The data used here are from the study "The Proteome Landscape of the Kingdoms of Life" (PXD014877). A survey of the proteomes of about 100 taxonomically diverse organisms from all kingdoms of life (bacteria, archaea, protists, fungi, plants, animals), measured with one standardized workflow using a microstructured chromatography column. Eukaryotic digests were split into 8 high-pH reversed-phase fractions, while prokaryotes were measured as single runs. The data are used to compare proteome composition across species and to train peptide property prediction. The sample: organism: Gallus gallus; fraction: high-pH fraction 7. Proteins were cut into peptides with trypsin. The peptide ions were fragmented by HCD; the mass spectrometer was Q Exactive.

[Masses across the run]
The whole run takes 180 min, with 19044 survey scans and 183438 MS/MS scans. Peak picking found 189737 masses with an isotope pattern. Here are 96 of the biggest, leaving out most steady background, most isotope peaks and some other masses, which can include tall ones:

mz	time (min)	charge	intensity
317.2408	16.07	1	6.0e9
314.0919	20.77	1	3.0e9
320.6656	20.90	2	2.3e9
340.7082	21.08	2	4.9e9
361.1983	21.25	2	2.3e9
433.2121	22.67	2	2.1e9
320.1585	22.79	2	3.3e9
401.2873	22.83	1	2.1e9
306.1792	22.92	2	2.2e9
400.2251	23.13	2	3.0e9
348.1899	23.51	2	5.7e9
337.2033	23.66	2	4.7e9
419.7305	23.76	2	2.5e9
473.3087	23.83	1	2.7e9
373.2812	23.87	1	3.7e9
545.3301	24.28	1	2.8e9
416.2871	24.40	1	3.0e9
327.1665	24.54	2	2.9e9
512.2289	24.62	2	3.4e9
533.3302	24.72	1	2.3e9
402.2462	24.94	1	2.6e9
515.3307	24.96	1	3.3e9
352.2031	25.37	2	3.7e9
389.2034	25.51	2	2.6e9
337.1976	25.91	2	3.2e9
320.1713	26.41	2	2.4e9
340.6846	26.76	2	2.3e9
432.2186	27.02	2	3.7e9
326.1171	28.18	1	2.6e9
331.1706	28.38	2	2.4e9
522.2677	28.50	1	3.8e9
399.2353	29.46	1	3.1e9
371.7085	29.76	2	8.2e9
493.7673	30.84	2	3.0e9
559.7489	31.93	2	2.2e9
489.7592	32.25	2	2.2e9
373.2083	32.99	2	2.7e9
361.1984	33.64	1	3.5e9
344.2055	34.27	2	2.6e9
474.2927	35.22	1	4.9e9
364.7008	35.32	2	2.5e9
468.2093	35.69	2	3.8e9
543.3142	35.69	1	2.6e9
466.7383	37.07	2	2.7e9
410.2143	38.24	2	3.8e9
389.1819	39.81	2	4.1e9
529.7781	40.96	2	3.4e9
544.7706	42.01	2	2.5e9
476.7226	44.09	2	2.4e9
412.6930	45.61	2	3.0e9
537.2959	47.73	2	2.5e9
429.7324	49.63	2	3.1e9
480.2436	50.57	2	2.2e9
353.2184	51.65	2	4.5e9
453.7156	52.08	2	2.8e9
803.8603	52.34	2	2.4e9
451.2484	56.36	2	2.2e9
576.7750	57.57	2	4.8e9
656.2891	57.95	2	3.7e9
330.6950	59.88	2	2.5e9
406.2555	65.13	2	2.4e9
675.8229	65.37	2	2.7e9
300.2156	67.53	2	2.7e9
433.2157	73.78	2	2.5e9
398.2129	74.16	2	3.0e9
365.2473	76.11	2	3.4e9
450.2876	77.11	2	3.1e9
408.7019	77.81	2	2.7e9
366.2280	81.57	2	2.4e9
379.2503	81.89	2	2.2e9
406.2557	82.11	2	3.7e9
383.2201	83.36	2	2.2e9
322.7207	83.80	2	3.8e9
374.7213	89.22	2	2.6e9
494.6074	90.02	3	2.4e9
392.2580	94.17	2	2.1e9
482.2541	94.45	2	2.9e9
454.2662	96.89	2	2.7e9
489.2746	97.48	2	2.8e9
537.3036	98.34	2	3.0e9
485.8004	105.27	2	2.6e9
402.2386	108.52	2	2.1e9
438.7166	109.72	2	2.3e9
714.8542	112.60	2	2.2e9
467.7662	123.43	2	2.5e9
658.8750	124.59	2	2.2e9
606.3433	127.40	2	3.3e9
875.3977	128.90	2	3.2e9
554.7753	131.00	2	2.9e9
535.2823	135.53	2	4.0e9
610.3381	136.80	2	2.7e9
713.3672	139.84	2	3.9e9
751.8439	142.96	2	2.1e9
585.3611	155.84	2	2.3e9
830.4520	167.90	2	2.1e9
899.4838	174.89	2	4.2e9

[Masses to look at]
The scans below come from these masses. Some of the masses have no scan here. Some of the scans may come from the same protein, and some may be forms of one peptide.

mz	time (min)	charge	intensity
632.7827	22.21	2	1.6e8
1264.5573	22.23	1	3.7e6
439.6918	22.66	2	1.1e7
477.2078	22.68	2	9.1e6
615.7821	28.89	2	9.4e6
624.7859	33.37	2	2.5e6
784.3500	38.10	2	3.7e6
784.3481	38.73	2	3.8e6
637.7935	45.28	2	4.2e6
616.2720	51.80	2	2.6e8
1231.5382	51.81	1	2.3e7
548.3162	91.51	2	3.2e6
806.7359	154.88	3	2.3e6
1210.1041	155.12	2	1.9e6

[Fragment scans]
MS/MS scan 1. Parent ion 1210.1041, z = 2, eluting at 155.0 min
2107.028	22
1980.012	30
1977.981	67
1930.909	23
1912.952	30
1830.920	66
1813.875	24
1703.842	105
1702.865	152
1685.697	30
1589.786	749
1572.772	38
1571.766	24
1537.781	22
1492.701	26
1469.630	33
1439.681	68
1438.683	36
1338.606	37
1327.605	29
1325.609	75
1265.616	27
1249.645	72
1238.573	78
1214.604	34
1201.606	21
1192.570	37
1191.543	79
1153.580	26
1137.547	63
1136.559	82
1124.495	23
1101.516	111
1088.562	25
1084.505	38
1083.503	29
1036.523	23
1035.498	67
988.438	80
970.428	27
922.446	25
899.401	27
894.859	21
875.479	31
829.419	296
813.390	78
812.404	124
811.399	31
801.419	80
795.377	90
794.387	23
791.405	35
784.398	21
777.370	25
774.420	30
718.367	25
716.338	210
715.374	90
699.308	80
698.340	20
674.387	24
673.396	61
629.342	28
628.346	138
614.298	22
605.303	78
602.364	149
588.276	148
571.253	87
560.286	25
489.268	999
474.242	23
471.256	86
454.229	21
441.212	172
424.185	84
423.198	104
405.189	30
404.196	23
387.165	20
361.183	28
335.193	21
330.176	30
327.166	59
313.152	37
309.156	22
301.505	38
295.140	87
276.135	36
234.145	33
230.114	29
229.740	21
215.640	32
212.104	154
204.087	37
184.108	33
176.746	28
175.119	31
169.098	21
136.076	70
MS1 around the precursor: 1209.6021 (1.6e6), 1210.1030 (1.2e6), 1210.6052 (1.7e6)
Sequence: NPTQFQLPNELTC[Carbamidomethyl]TTALPGTSK at M+1 [99%]
Protein: PHD finger protein 12 (PHF12, A0A1D5PLW9)
Assigned peaks: 234.145 = y2 +SK, 335.193 = y3 +T, 489.268 = y5 +PG, 673.396 = y7 +AL, 774.420 = y8 +T, 875.479 = y9 +T, 1035.498 = y10 +C[Carbamidomethyl], 1136.559 = y11 +T, 1249.645 = y12 +L, 1589.786 = y15 +PNE, 1702.865 = y16 +L, 1830.920 = y17 +Q, 1977.981 = y18 +F, 212.104 = b2 +NP, 313.152 = b3 +T, 441.212 = b4 +Q, 588.276 = b5 +F, 716.338 = b6 +Q, 829.419 = b7 +L, 471.256 = y5-H2O, 1571.766 = y15-H2O, 1572.772 = y15-NH3, 1813.875 = y17-NH3, 295.140 = b3-H2O, 423.198 = b4-H2O, 424.185 = b4-NH3, 571.253 = b5-NH3, 699.308 = b6-NH3, 811.399 = b7-H2O, 812.404 = b7-NH3, 1265.616 = b11-NH3, 184.108 = a2, 560.286 = a5, 801.419 = a7, 230.114 = internal TQ, 276.135 = internal QF, 309.156 = internal PTQ-H2O, 327.166 = internal PTQ, 454.229 = internal LPNE, 715.374 = internal PTQFQL

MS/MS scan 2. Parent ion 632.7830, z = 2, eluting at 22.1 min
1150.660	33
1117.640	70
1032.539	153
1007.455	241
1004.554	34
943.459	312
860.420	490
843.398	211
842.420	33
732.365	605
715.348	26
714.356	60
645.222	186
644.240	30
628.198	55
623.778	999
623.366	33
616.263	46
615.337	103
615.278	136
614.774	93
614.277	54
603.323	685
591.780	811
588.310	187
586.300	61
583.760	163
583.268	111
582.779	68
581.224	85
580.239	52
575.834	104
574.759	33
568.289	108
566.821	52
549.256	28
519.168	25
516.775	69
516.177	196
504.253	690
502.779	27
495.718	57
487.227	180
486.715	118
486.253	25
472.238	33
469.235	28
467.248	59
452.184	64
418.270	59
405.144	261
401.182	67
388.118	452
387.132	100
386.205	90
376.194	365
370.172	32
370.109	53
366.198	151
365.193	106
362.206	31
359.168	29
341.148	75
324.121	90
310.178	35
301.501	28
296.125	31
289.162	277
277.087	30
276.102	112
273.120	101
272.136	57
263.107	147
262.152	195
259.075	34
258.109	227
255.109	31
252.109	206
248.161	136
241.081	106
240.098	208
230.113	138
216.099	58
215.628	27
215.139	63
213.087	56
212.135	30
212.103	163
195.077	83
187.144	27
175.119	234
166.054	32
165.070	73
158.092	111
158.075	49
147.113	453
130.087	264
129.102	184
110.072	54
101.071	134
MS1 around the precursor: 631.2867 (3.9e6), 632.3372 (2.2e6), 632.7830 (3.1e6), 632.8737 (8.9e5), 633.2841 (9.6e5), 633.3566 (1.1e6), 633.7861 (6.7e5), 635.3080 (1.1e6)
Sequence: QEM[Oxidation]QEVQNSR [99%]
Protein: Heterogeneous nuclear ribonucleoprotein A2/B1 (HNRNPA2B1, Q5ZME1)
Assigned peaks: 175.119 = y1 +R, 262.152 = y2 +S, 376.194 = y3 +N, 504.253 = y4 +Q, 603.323 = y5 +V, 732.365 = y6 +E, 860.420 = y7 +Q, 1007.455 = y8 +M[Oxidation], 258.109 = b2 +QE, 405.144 = b3 +M[Oxidation], 158.092 = y1-NH3, 359.168 = y3-NH3, 487.227 = y4-NH3, 586.300 = y5-NH3, 714.356 = y6-H2O, 842.420 = y7-H2O, 843.398 = y7-NH3, 943.459 = y8-CH4SO, 495.718 = y8-NH3 2+, 240.098 = b2-H2O, 241.081 = b2-NH3, 341.148 = b3-CH4SO, 387.132 = b3-H2O, 388.118 = b3-NH3, 516.177 = b4-NH3, 644.240 = b5-H2O, 645.222 = b5-NH3, 101.071 = a1, 230.113 = a2, 623.778 = parent-H2O 2+, 259.075 = internal EM[Oxidation]-H2O, 276.102 = internal M[Oxidation]Q, 277.087 = internal EM[Oxidation]

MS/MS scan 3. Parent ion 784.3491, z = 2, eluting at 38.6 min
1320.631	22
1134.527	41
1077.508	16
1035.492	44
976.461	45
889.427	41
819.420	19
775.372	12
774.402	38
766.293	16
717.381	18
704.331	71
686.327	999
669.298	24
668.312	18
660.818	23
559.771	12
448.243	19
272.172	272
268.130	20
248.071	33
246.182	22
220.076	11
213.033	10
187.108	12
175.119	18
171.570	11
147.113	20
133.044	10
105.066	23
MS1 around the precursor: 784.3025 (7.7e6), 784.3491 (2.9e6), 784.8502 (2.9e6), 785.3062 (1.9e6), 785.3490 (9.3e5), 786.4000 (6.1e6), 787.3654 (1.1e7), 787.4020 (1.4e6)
Sequence: VSSC[Carbamidomethyl]GTSN[Deamidated]GPTASDVK [90%]
Protein: PHD finger protein 12 (PHF12, A0A1D5PLW9)
Assigned peaks: 147.113 = y1 +K, 246.182 = y2 +V, 448.243 = y4 +SD, 717.381 = y7 +PTA, 774.402 = y8 +G, 889.427 = y9 +N[Deamidated], 976.461 = y10 +S, 1077.508 = y11 +T, 1134.527 = y12 +G, 187.108 = b2 +VS, 133.044 = immonium C(cam)

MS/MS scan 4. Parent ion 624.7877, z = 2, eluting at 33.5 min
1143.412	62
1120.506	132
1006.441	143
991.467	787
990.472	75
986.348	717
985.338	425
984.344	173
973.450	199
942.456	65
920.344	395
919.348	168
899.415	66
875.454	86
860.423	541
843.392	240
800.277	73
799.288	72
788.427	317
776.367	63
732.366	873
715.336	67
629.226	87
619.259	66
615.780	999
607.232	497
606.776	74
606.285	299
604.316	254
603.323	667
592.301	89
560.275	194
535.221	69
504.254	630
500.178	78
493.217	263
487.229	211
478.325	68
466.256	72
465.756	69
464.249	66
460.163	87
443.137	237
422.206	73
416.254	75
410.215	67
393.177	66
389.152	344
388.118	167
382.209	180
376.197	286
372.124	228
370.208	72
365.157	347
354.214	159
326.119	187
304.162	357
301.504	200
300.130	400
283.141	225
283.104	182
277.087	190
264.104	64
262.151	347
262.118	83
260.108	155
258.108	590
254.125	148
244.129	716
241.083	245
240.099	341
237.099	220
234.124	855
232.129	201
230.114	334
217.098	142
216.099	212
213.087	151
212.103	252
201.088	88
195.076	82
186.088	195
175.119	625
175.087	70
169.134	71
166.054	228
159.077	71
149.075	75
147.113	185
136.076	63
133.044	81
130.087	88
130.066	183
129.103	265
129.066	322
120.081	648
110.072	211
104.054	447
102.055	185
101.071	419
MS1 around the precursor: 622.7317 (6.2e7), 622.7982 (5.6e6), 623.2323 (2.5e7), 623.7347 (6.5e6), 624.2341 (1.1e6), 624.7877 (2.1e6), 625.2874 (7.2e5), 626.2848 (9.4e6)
Relative to scan 2, the neutral mass is about 15.99 Da lighter. The peaks in common include that scan's b2, y1, y2, y3, y4, y5, y6 and y7. Shifted by that mass: scan 2's b3 to 389.152, y8 to 991.467.
Sequence: QEMQEVQNSR [99%]
Protein: Heterogeneous nuclear ribonucleoprotein A2/B1 (HNRNPA2B1, Q5ZME1)
Assigned peaks: 175.119 = y1 +R, 262.151 = y2 +S, 376.197 = y3 +N, 504.254 = y4 +Q, 603.323 = y5 +V, 732.366 = y6 +E, 860.423 = y7 +Q, 991.467 = y8 +M, 1120.506 = y9 +E, 258.108 = b2 +QE, 389.152 = b3 +M, 487.229 = y4-NH3, 715.336 = y6-NH3, 843.392 = y7-NH3, 422.206 = y7-NH3 2+, 973.450 = y8-H2O, 240.099 = b2-H2O, 241.083 = b2-NH3, 372.124 = b3-NH3, 500.178 = b4-NH3, 629.226 = b5-NH3, 101.071 = a1, 230.114 = a2, 615.780 = parent-H2O 2+, 260.108 = internal MQ, 102.055 = immonium E, 104.054 = immonium M

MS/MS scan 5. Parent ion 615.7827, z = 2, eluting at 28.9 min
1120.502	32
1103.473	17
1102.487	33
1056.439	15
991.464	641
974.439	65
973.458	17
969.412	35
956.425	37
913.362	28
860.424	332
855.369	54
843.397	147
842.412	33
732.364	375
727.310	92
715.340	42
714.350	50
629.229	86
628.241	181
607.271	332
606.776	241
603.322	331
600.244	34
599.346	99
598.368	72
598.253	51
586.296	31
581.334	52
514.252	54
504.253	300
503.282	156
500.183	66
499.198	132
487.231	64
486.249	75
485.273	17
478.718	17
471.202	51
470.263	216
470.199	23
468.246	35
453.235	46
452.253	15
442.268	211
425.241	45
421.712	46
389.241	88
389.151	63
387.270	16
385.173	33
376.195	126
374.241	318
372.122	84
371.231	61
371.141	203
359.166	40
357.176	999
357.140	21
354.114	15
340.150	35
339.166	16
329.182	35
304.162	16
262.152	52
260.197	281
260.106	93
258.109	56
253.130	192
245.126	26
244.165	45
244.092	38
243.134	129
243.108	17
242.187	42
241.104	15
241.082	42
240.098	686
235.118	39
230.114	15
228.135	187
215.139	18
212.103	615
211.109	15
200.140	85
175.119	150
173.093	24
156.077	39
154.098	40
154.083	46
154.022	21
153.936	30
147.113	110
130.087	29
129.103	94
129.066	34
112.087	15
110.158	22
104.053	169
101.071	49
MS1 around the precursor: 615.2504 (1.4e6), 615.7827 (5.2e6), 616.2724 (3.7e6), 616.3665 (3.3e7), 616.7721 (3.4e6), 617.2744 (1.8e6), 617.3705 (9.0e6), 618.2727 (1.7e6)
Relative to scan 4, this peptide measures about 18.01 Da lighter. Shared peaks include that scan's y1, y2, y3, y4, y5, y6, y7 and y8. Moved by the same mass: scan 4's b2 to 240.098, b3 to 371.141, y9 to 1102.487.
Sequence: QE[Dehydrated]MQEVQNSR [85%]; alternatively anything else [15%]
Protein: Heterogeneous nuclear ribonucleoprotein A2/B1 (HNRNPA2B1, Q5ZME1)
Assigned peaks: 175.119 = y1 +R, 262.152 = y2 +S, 376.195 = y3 +N, 504.253 = y4 +Q, 603.322 = y5 +V, 732.364 = y6 +E, 860.424 = y7 +Q, 991.464 = y8 +M, 1102.487 = y9 +E[Dehydrated], 240.098 = b2 +QE[Dehydrated], 371.141 = b3 +M, 499.198 = b4 +Q, 628.241 = b5 +E, 727.310 = b6 +V, 855.369 = b7 +Q, 969.412 = b8 +N, 1056.439 = b9 +S, 245.126 = y2-NH3, 359.166 = y3-NH3, 487.231 = y4-NH3, 586.296 = y5-NH3, 714.350 = y6-H2O, 715.340 = y6-NH3, 842.412 = y7-H2O, 843.397 = y7-NH3, 421.712 = y7-H2O 2+, 973.458 = y8-H2O, 974.439 = y8-NH3, 354.114 = b3-NH3, 101.071 = a1, 212.103 = a2, 471.202 = a4, 600.244 = a5, 606.776 = parent-H2O 2+, 607.271 = parent-NH3 2+, 200.140 = internal VQ-CO, 228.135 = internal VQ, 230.114 = internal QE-CO, 243.108 = internal QN, 258.109 = internal QE, 260.106 = internal MQ, 339.166 = internal QEV-H2O, 357.176 = internal QEV, 389.151 = internal MQE, 500.183 = internal E[Dehydrated]MQE, 104.053 = immonium M, 112.087 = immonium R-NH3

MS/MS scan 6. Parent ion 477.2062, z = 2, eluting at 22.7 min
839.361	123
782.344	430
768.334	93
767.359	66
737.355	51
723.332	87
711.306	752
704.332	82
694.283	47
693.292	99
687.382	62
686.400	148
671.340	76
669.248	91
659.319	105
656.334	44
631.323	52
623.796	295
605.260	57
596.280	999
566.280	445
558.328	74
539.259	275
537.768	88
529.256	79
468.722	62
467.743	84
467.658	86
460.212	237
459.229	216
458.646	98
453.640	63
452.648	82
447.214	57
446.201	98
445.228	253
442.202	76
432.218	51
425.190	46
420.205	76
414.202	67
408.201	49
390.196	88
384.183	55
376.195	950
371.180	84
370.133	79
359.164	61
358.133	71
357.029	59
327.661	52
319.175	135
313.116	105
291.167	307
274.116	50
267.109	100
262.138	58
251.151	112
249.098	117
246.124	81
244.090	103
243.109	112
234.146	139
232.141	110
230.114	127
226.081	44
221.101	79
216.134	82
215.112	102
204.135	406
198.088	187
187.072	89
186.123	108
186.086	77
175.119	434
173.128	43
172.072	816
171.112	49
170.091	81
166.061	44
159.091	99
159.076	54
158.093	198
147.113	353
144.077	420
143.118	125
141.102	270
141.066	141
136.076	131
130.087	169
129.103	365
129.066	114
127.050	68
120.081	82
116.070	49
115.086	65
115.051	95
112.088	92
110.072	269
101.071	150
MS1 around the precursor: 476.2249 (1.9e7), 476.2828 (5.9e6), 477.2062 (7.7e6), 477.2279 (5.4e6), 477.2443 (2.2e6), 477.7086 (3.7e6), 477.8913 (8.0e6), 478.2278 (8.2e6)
Sequence: [Carbamidomethyl]-GGADGYGSGR [90%]
Protein: Heterogeneous nuclear ribonucleoprotein A2/B1 (HNRNPA2B1, Q5ZME1)
Assigned peaks: 175.119 = y1 +R, 232.141 = y2 +G, 319.175 = y3 +S, 376.195 = y4 +G, 539.259 = y5 +Y, 596.280 = y6 +G, 711.306 = y7 +D, 782.344 = y8 +A, 839.361 = y9 +G, 115.051 = b1 +[Carbamidomethyl]-G, 172.072 = b2 +G, 243.109 = b3 +A, 358.133 = b4 +D, 158.093 = y1-NH3, 359.164 = y4-NH3, 693.292 = y7-H2O, 694.283 = y7-NH3, 144.077 = a2, 215.112 = a3, 101.071 = internal GA-CO, 129.066 = internal GA, 159.076 = internal AD-CO, 187.072 = internal AD, 112.088 = immonium R-NH3, 136.076 = immonium Y

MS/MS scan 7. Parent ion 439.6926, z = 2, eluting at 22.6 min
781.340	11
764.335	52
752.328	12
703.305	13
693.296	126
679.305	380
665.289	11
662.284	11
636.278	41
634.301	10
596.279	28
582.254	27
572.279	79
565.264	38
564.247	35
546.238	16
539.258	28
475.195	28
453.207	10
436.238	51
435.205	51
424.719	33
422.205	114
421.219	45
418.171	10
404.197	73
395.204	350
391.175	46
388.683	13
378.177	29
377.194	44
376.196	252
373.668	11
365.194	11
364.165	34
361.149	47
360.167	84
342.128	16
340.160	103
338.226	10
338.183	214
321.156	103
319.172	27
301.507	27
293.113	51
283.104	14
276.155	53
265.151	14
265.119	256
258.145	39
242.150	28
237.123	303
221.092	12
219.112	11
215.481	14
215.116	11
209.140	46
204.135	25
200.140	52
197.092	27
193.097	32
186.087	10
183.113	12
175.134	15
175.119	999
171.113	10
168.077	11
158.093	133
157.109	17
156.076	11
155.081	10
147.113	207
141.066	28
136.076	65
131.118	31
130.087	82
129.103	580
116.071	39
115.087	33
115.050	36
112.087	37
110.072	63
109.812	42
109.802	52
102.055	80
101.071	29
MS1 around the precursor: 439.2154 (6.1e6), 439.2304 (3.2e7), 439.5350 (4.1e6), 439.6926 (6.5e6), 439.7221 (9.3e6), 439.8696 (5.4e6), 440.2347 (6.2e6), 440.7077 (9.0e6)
Relative to scan 6, the neutral mass is about 75.03 Da lighter. The peaks in common include scan 6's y1, y3, y4, y5 and y6. Shifted by that mass: that scan's b4 to 283.104, y9 to 764.335 (y8 here).
Sequence: GGAD[Dehydrated]GYGSGR [90%]
Protein: Heterogeneous nuclear ribonucleoprotein A2/B1 (HNRNPA2B1, Q5ZME1)
Assigned peaks: 175.119 = y1 +R, 319.172 = y3 +SG, 376.196 = y4 +G, 539.258 = y5 +Y, 596.279 = y6 +G, 693.296 = y7 +D[Dehydrated], 764.335 = y8 +A, 115.050 = b2 +GG, 186.087 = b3 +A, 283.104 = b4 +D[Dehydrated], 157.109 = y1-H2O, 215.116 = y2-NH3, 373.668 = y8-H2O 2+, 168.077 = b3-H2O, 158.093 = a3, 112.087 = immonium R-NH3, 136.076 = immonium Y

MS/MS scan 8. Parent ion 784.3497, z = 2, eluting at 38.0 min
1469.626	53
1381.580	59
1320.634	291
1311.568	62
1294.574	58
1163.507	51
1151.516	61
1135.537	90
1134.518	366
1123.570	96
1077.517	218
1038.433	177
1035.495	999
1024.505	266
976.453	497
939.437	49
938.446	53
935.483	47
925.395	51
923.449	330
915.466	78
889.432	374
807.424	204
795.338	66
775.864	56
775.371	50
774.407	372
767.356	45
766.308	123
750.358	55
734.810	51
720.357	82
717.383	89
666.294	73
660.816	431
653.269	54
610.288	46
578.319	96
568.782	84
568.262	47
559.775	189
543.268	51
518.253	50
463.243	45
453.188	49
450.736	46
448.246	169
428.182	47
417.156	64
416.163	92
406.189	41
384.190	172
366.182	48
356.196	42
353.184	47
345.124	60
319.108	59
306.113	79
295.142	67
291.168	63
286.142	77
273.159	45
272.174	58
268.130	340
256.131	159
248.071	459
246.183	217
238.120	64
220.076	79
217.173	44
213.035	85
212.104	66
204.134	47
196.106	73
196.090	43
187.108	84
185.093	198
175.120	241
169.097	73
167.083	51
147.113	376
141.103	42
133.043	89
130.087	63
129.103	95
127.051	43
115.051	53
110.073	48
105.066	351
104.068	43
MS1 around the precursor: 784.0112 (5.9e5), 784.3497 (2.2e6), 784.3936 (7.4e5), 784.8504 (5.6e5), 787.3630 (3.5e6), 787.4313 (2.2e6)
The same precursor as scan 3. Recurring here: that scan's y2, y4, y7, y8, y9, y10, y11 and y12.
Sequence: VSSC[Carbamidomethyl]GTSN[Deamidated]GPTASDVK [99%]
Protein: PHD finger protein 12 (PHF12, A0A1D5PLW9)
Assigned peaks: 147.113 = y1 +K, 246.183 = y2 +V, 448.246 = y4 +SD, 717.383 = y7 +PTA, 774.407 = y8 +G, 889.432 = y9 +N[Deamidated], 976.453 = y10 +S, 1077.517 = y11 +T, 1134.518 = y12 +G, 1294.574 = y13 +C[Carbamidomethyl], 1381.580 = y14 +S, 734.810 = y15 2+ +S, 187.108 = b2 +VS, 129.103 = y1-H2O, 130.087 = y1-NH3, 169.097 = b2-H2O, 256.131 = b3-H2O, 416.163 = b4-H2O, 319.108 = internal C[Carbamidomethyl]GT, 133.043 = immonium C(cam)

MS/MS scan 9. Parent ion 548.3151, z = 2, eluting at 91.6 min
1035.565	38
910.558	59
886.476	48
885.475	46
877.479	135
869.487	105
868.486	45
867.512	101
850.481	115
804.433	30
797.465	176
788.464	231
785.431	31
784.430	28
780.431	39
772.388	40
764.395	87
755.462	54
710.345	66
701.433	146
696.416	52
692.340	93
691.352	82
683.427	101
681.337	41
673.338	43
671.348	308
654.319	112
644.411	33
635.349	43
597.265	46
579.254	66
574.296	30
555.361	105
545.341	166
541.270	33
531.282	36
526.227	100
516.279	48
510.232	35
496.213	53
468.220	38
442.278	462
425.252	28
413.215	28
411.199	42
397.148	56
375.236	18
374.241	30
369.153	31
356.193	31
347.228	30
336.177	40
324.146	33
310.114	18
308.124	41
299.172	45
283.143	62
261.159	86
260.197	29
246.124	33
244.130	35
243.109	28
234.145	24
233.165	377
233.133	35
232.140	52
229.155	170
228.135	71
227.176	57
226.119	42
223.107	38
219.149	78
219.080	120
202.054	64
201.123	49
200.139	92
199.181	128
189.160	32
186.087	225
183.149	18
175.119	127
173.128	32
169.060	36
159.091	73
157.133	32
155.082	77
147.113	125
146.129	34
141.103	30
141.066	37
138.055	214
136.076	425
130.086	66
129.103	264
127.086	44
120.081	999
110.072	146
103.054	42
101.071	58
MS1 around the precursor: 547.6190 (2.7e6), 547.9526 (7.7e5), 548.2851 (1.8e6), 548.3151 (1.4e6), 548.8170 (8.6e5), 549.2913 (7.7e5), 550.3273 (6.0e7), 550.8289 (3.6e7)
Sequence: ANLNQIPLGR [99%]
Protein: SPRY domain-containing protein 7 (SPRYD7, Q5ZHV7)
Assigned peaks: 175.119 = y1 +R, 232.140 = y2 +G, 442.278 = y4 +PL, 555.361 = y5 +I, 683.427 = y6 +Q, 797.465 = y7 +N, 910.558 = y8 +L, 186.087 = b2 +AN, 299.172 = b3 +L, 413.215 = b4 +N, 541.270 = b5 +Q, 425.252 = y4-NH3, 780.431 = y7-NH3, 169.060 = b2-NH3, 101.071 = immonium Q

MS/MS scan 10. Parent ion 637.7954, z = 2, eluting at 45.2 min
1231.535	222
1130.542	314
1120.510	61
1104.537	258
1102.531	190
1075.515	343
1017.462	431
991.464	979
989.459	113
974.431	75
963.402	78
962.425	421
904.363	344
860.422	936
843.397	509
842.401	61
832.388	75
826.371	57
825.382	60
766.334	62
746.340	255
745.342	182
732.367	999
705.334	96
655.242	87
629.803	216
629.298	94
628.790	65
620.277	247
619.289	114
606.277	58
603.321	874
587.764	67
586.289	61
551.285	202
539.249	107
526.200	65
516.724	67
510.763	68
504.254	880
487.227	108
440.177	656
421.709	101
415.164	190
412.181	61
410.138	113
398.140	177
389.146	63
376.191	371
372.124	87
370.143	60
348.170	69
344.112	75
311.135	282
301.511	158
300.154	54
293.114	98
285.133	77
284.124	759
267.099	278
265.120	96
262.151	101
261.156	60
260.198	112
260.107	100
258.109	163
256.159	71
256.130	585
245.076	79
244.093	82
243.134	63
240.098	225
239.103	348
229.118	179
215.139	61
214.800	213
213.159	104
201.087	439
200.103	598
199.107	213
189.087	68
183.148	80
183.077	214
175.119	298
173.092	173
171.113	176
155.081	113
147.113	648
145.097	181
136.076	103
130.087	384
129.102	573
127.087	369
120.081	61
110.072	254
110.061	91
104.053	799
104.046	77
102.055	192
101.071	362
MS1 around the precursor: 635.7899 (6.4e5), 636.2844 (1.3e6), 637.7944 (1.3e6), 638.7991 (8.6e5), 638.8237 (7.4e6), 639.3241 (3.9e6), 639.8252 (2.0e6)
Relative to scan 4, the neutral mass is about 26.02 Da heavier. Recurring here: that scan's y2, y3, y4, y5, y6, y7, y8 and y9. Moved by the same mass: that scan's b2 to 284.124, b3 to 415.164.
Sequence: [Delta:H(2)C(2)]-QEMQEVQNSR [85%]; alternatively anything else [15%]
Protein: Heterogeneous nuclear ribonucleoprotein A2/B1 (HNRNPA2B1, Q5ZME1)
Assigned peaks: 175.119 = y1 +R, 262.151 = y2 +S, 376.191 = y3 +N, 504.254 = y4 +Q, 603.321 = y5 +V, 732.367 = y6 +E, 860.422 = y7 +Q, 991.464 = y8 +M, 1120.510 = y9 +E, 155.081 = b1 +[Delta:H(2)C(2)]-Q, 284.124 = b2 +E, 415.164 = b3 +M, 487.227 = y4-NH3, 586.289 = y5-NH3, 843.397 = y7-NH3, 421.709 = y7-H2O 2+, 974.431 = y8-NH3, 267.099 = b2-NH3, 398.140 = b3-NH3, 526.200 = b4-NH3, 655.242 = b5-NH3, 127.087 = a1, 256.130 = a2, 628.790 = parent-H2O 2+, 229.118 = internal EV, 240.098 = internal QE-H2O, 258.109 = internal QE, 260.107 = internal MQ, 389.146 = internal EMQ, 101.071 = immonium Q, 102.055 = immonium E, 104.053 = immonium M

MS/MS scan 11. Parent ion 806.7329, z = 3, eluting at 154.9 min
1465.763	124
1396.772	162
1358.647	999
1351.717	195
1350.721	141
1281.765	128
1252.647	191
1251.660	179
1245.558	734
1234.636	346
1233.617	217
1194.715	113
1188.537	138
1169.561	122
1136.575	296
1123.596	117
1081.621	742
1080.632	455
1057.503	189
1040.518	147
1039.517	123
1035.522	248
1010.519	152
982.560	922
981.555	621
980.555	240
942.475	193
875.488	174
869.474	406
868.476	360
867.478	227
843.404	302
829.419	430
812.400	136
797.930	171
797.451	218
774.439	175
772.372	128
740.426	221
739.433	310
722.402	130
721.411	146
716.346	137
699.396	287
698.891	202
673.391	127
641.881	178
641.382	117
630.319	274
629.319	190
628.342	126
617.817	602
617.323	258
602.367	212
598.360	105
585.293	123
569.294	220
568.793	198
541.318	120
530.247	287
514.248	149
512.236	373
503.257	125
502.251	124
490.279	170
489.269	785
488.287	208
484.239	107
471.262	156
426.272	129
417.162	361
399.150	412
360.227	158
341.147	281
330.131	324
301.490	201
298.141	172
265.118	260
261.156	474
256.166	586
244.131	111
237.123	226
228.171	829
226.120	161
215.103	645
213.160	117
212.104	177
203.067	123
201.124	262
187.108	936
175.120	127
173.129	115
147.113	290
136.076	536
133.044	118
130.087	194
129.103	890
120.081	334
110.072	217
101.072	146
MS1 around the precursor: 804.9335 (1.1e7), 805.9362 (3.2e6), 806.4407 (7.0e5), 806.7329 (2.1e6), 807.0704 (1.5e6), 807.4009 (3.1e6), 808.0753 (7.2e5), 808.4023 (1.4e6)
Sequence: NPTQFQLPNELTC[Carbamidomethyl]TTALPGTSK [90%]
Protein: PHD finger protein 12 (PHF12, A0A1D5PLW9)
Assigned peaks: 147.113 = y1 +K, 489.269 = y5, 673.391 = y7 +AL, 774.439 = y8 +T, 875.488 = y9 +T, 1035.522 = y10 +C[Carbamidomethyl], 1136.575 = y11 +T, 568.793 = y11 2+, 212.104 = b2 +NP, 716.346 = b6, 829.419 = b7 +L, 1040.518 = b9 +PN, 1169.561 = b10 +E, 129.103 = y1-H2O, 130.087 = y1-NH3, 471.262 = y5-H2O, 812.400 = b7-NH3, 101.072 = immonium Q, 120.081 = immonium F, 133.044 = immonium C(cam), 569.294 = y11 2+ iso1

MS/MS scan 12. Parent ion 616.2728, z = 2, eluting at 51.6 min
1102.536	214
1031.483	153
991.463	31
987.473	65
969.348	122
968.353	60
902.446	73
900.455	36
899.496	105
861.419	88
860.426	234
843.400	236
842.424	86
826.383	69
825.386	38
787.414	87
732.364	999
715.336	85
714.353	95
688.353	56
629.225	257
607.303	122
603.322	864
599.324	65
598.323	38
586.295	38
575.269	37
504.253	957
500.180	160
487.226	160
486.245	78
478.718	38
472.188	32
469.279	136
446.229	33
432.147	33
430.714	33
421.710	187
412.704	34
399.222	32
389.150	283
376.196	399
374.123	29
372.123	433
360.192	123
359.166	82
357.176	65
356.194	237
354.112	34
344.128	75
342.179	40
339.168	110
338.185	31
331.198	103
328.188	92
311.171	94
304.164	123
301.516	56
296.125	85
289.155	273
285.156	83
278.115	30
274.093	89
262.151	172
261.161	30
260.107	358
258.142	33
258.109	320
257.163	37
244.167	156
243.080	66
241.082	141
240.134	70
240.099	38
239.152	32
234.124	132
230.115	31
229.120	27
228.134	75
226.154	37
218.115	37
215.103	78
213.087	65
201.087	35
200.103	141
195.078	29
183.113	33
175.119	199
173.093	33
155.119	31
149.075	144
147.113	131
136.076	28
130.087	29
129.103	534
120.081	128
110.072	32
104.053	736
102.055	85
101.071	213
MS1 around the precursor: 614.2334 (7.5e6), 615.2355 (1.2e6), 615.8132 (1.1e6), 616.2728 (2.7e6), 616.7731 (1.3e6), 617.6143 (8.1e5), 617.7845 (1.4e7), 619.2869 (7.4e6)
Relative to scan 4, this peptide measures about 17.03 Da lighter. The peaks in common include scan 4's y1, y2, y3, y4, y5, y6, y7 and y8. Moved by the same mass: that scan's b2 to 241.082, b3 to 372.123.
Sequence: [Gln->pyro-Glu]-QEMQEVQNSR [99%]
Protein: Heterogeneous nuclear ribonucleoprotein A2/B1 (HNRNPA2B1, Q5ZME1)
Assigned peaks: 175.119 = y1 +R, 262.151 = y2 +S, 376.196 = y3 +N, 504.253 = y4 +Q, 603.322 = y5 +V, 732.364 = y6 +E, 860.426 = y7 +Q, 430.714 = y7 2+, 991.463 = y8 +M, 241.082 = b2 +[Gln->pyro-Glu]-QE, 372.123 = b3 +M, 500.180 = b4 +Q, 629.225 = b5 +E, 359.166 = y3-NH3, 486.245 = y4-H2O, 487.226 = y4-NH3, 586.295 = y5-NH3, 714.353 = y6-H2O, 715.336 = y6-NH3, 843.400 = y7-NH3, 421.710 = y7-H2O 2+, 354.112 = b3-H2O, 213.087 = a2, 344.128 = a3, 472.188 = a4, 228.134 = internal VQ, 229.120 = internal EV, 230.115 = internal QE-CO, 240.099 = internal QE-H2O, 258.109 = internal QE, 260.107 = internal MQ, 339.168 = internal QEV-H2O, 342.179 = internal VQN, 357.176 = internal QEV, 389.150 = internal EMQ, 101.071 = immonium Q, 102.055 = immonium E, 104.053 = immonium M

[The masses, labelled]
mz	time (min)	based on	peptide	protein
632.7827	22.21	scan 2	QEM[Oxidation]QEVQNSR	HNRNPA2B1
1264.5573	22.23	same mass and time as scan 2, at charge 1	QEM[Oxidation]QEVQNSR	HNRNPA2B1
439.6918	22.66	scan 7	GGAD[Dehydrated]GYGSGR	HNRNPA2B1
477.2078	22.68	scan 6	[Carbamidomethyl]-GGADGYGSGR	HNRNPA2B1
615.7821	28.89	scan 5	QE[Dehydrated]MQEVQNSR	HNRNPA2B1
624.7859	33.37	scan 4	QEMQEVQNSR	HNRNPA2B1
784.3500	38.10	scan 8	VSSC[Carbamidomethyl]GTSN[Deamidated]GPTASDVK	PHF12
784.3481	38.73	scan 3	VSSC[Carbamidomethyl]GTSN[Deamidated]GPTASDVK	PHF12
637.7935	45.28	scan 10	[Delta:H(2)C(2)]-QEMQEVQNSR	HNRNPA2B1
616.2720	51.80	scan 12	[Gln->pyro-Glu]-QEMQEVQNSR	HNRNPA2B1
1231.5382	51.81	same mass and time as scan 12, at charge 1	[Gln->pyro-Glu]-QEMQEVQNSR	HNRNPA2B1
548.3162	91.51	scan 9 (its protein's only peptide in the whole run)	ANLNQIPLGR	SPRYD7 (rests on one peptide)
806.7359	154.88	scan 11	NPTQFQLPNELTC[Carbamidomethyl]TTALPGTSK	PHF12
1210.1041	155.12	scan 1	NPTQFQLPNELTC[Carbamidomethyl]TTALPGTSK at M+1	PHF12

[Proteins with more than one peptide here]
- Scans 1, 3, 8 and 11: 2 peptides of PHD finger protein 12 (PHF12, A0A1D5PLW9). These scans cover residues 219-240 and 532-547 of its 1009 residues.
- Scans 2, 4, 5, 6, 7, 10 and 12: 2 peptides of Heterogeneous nuclear ribonucleoprotein A2/B1 (HNRNPA2B1, Q5ZME1). These scans cover residues 187-196 and 225-234 of its 349 residues.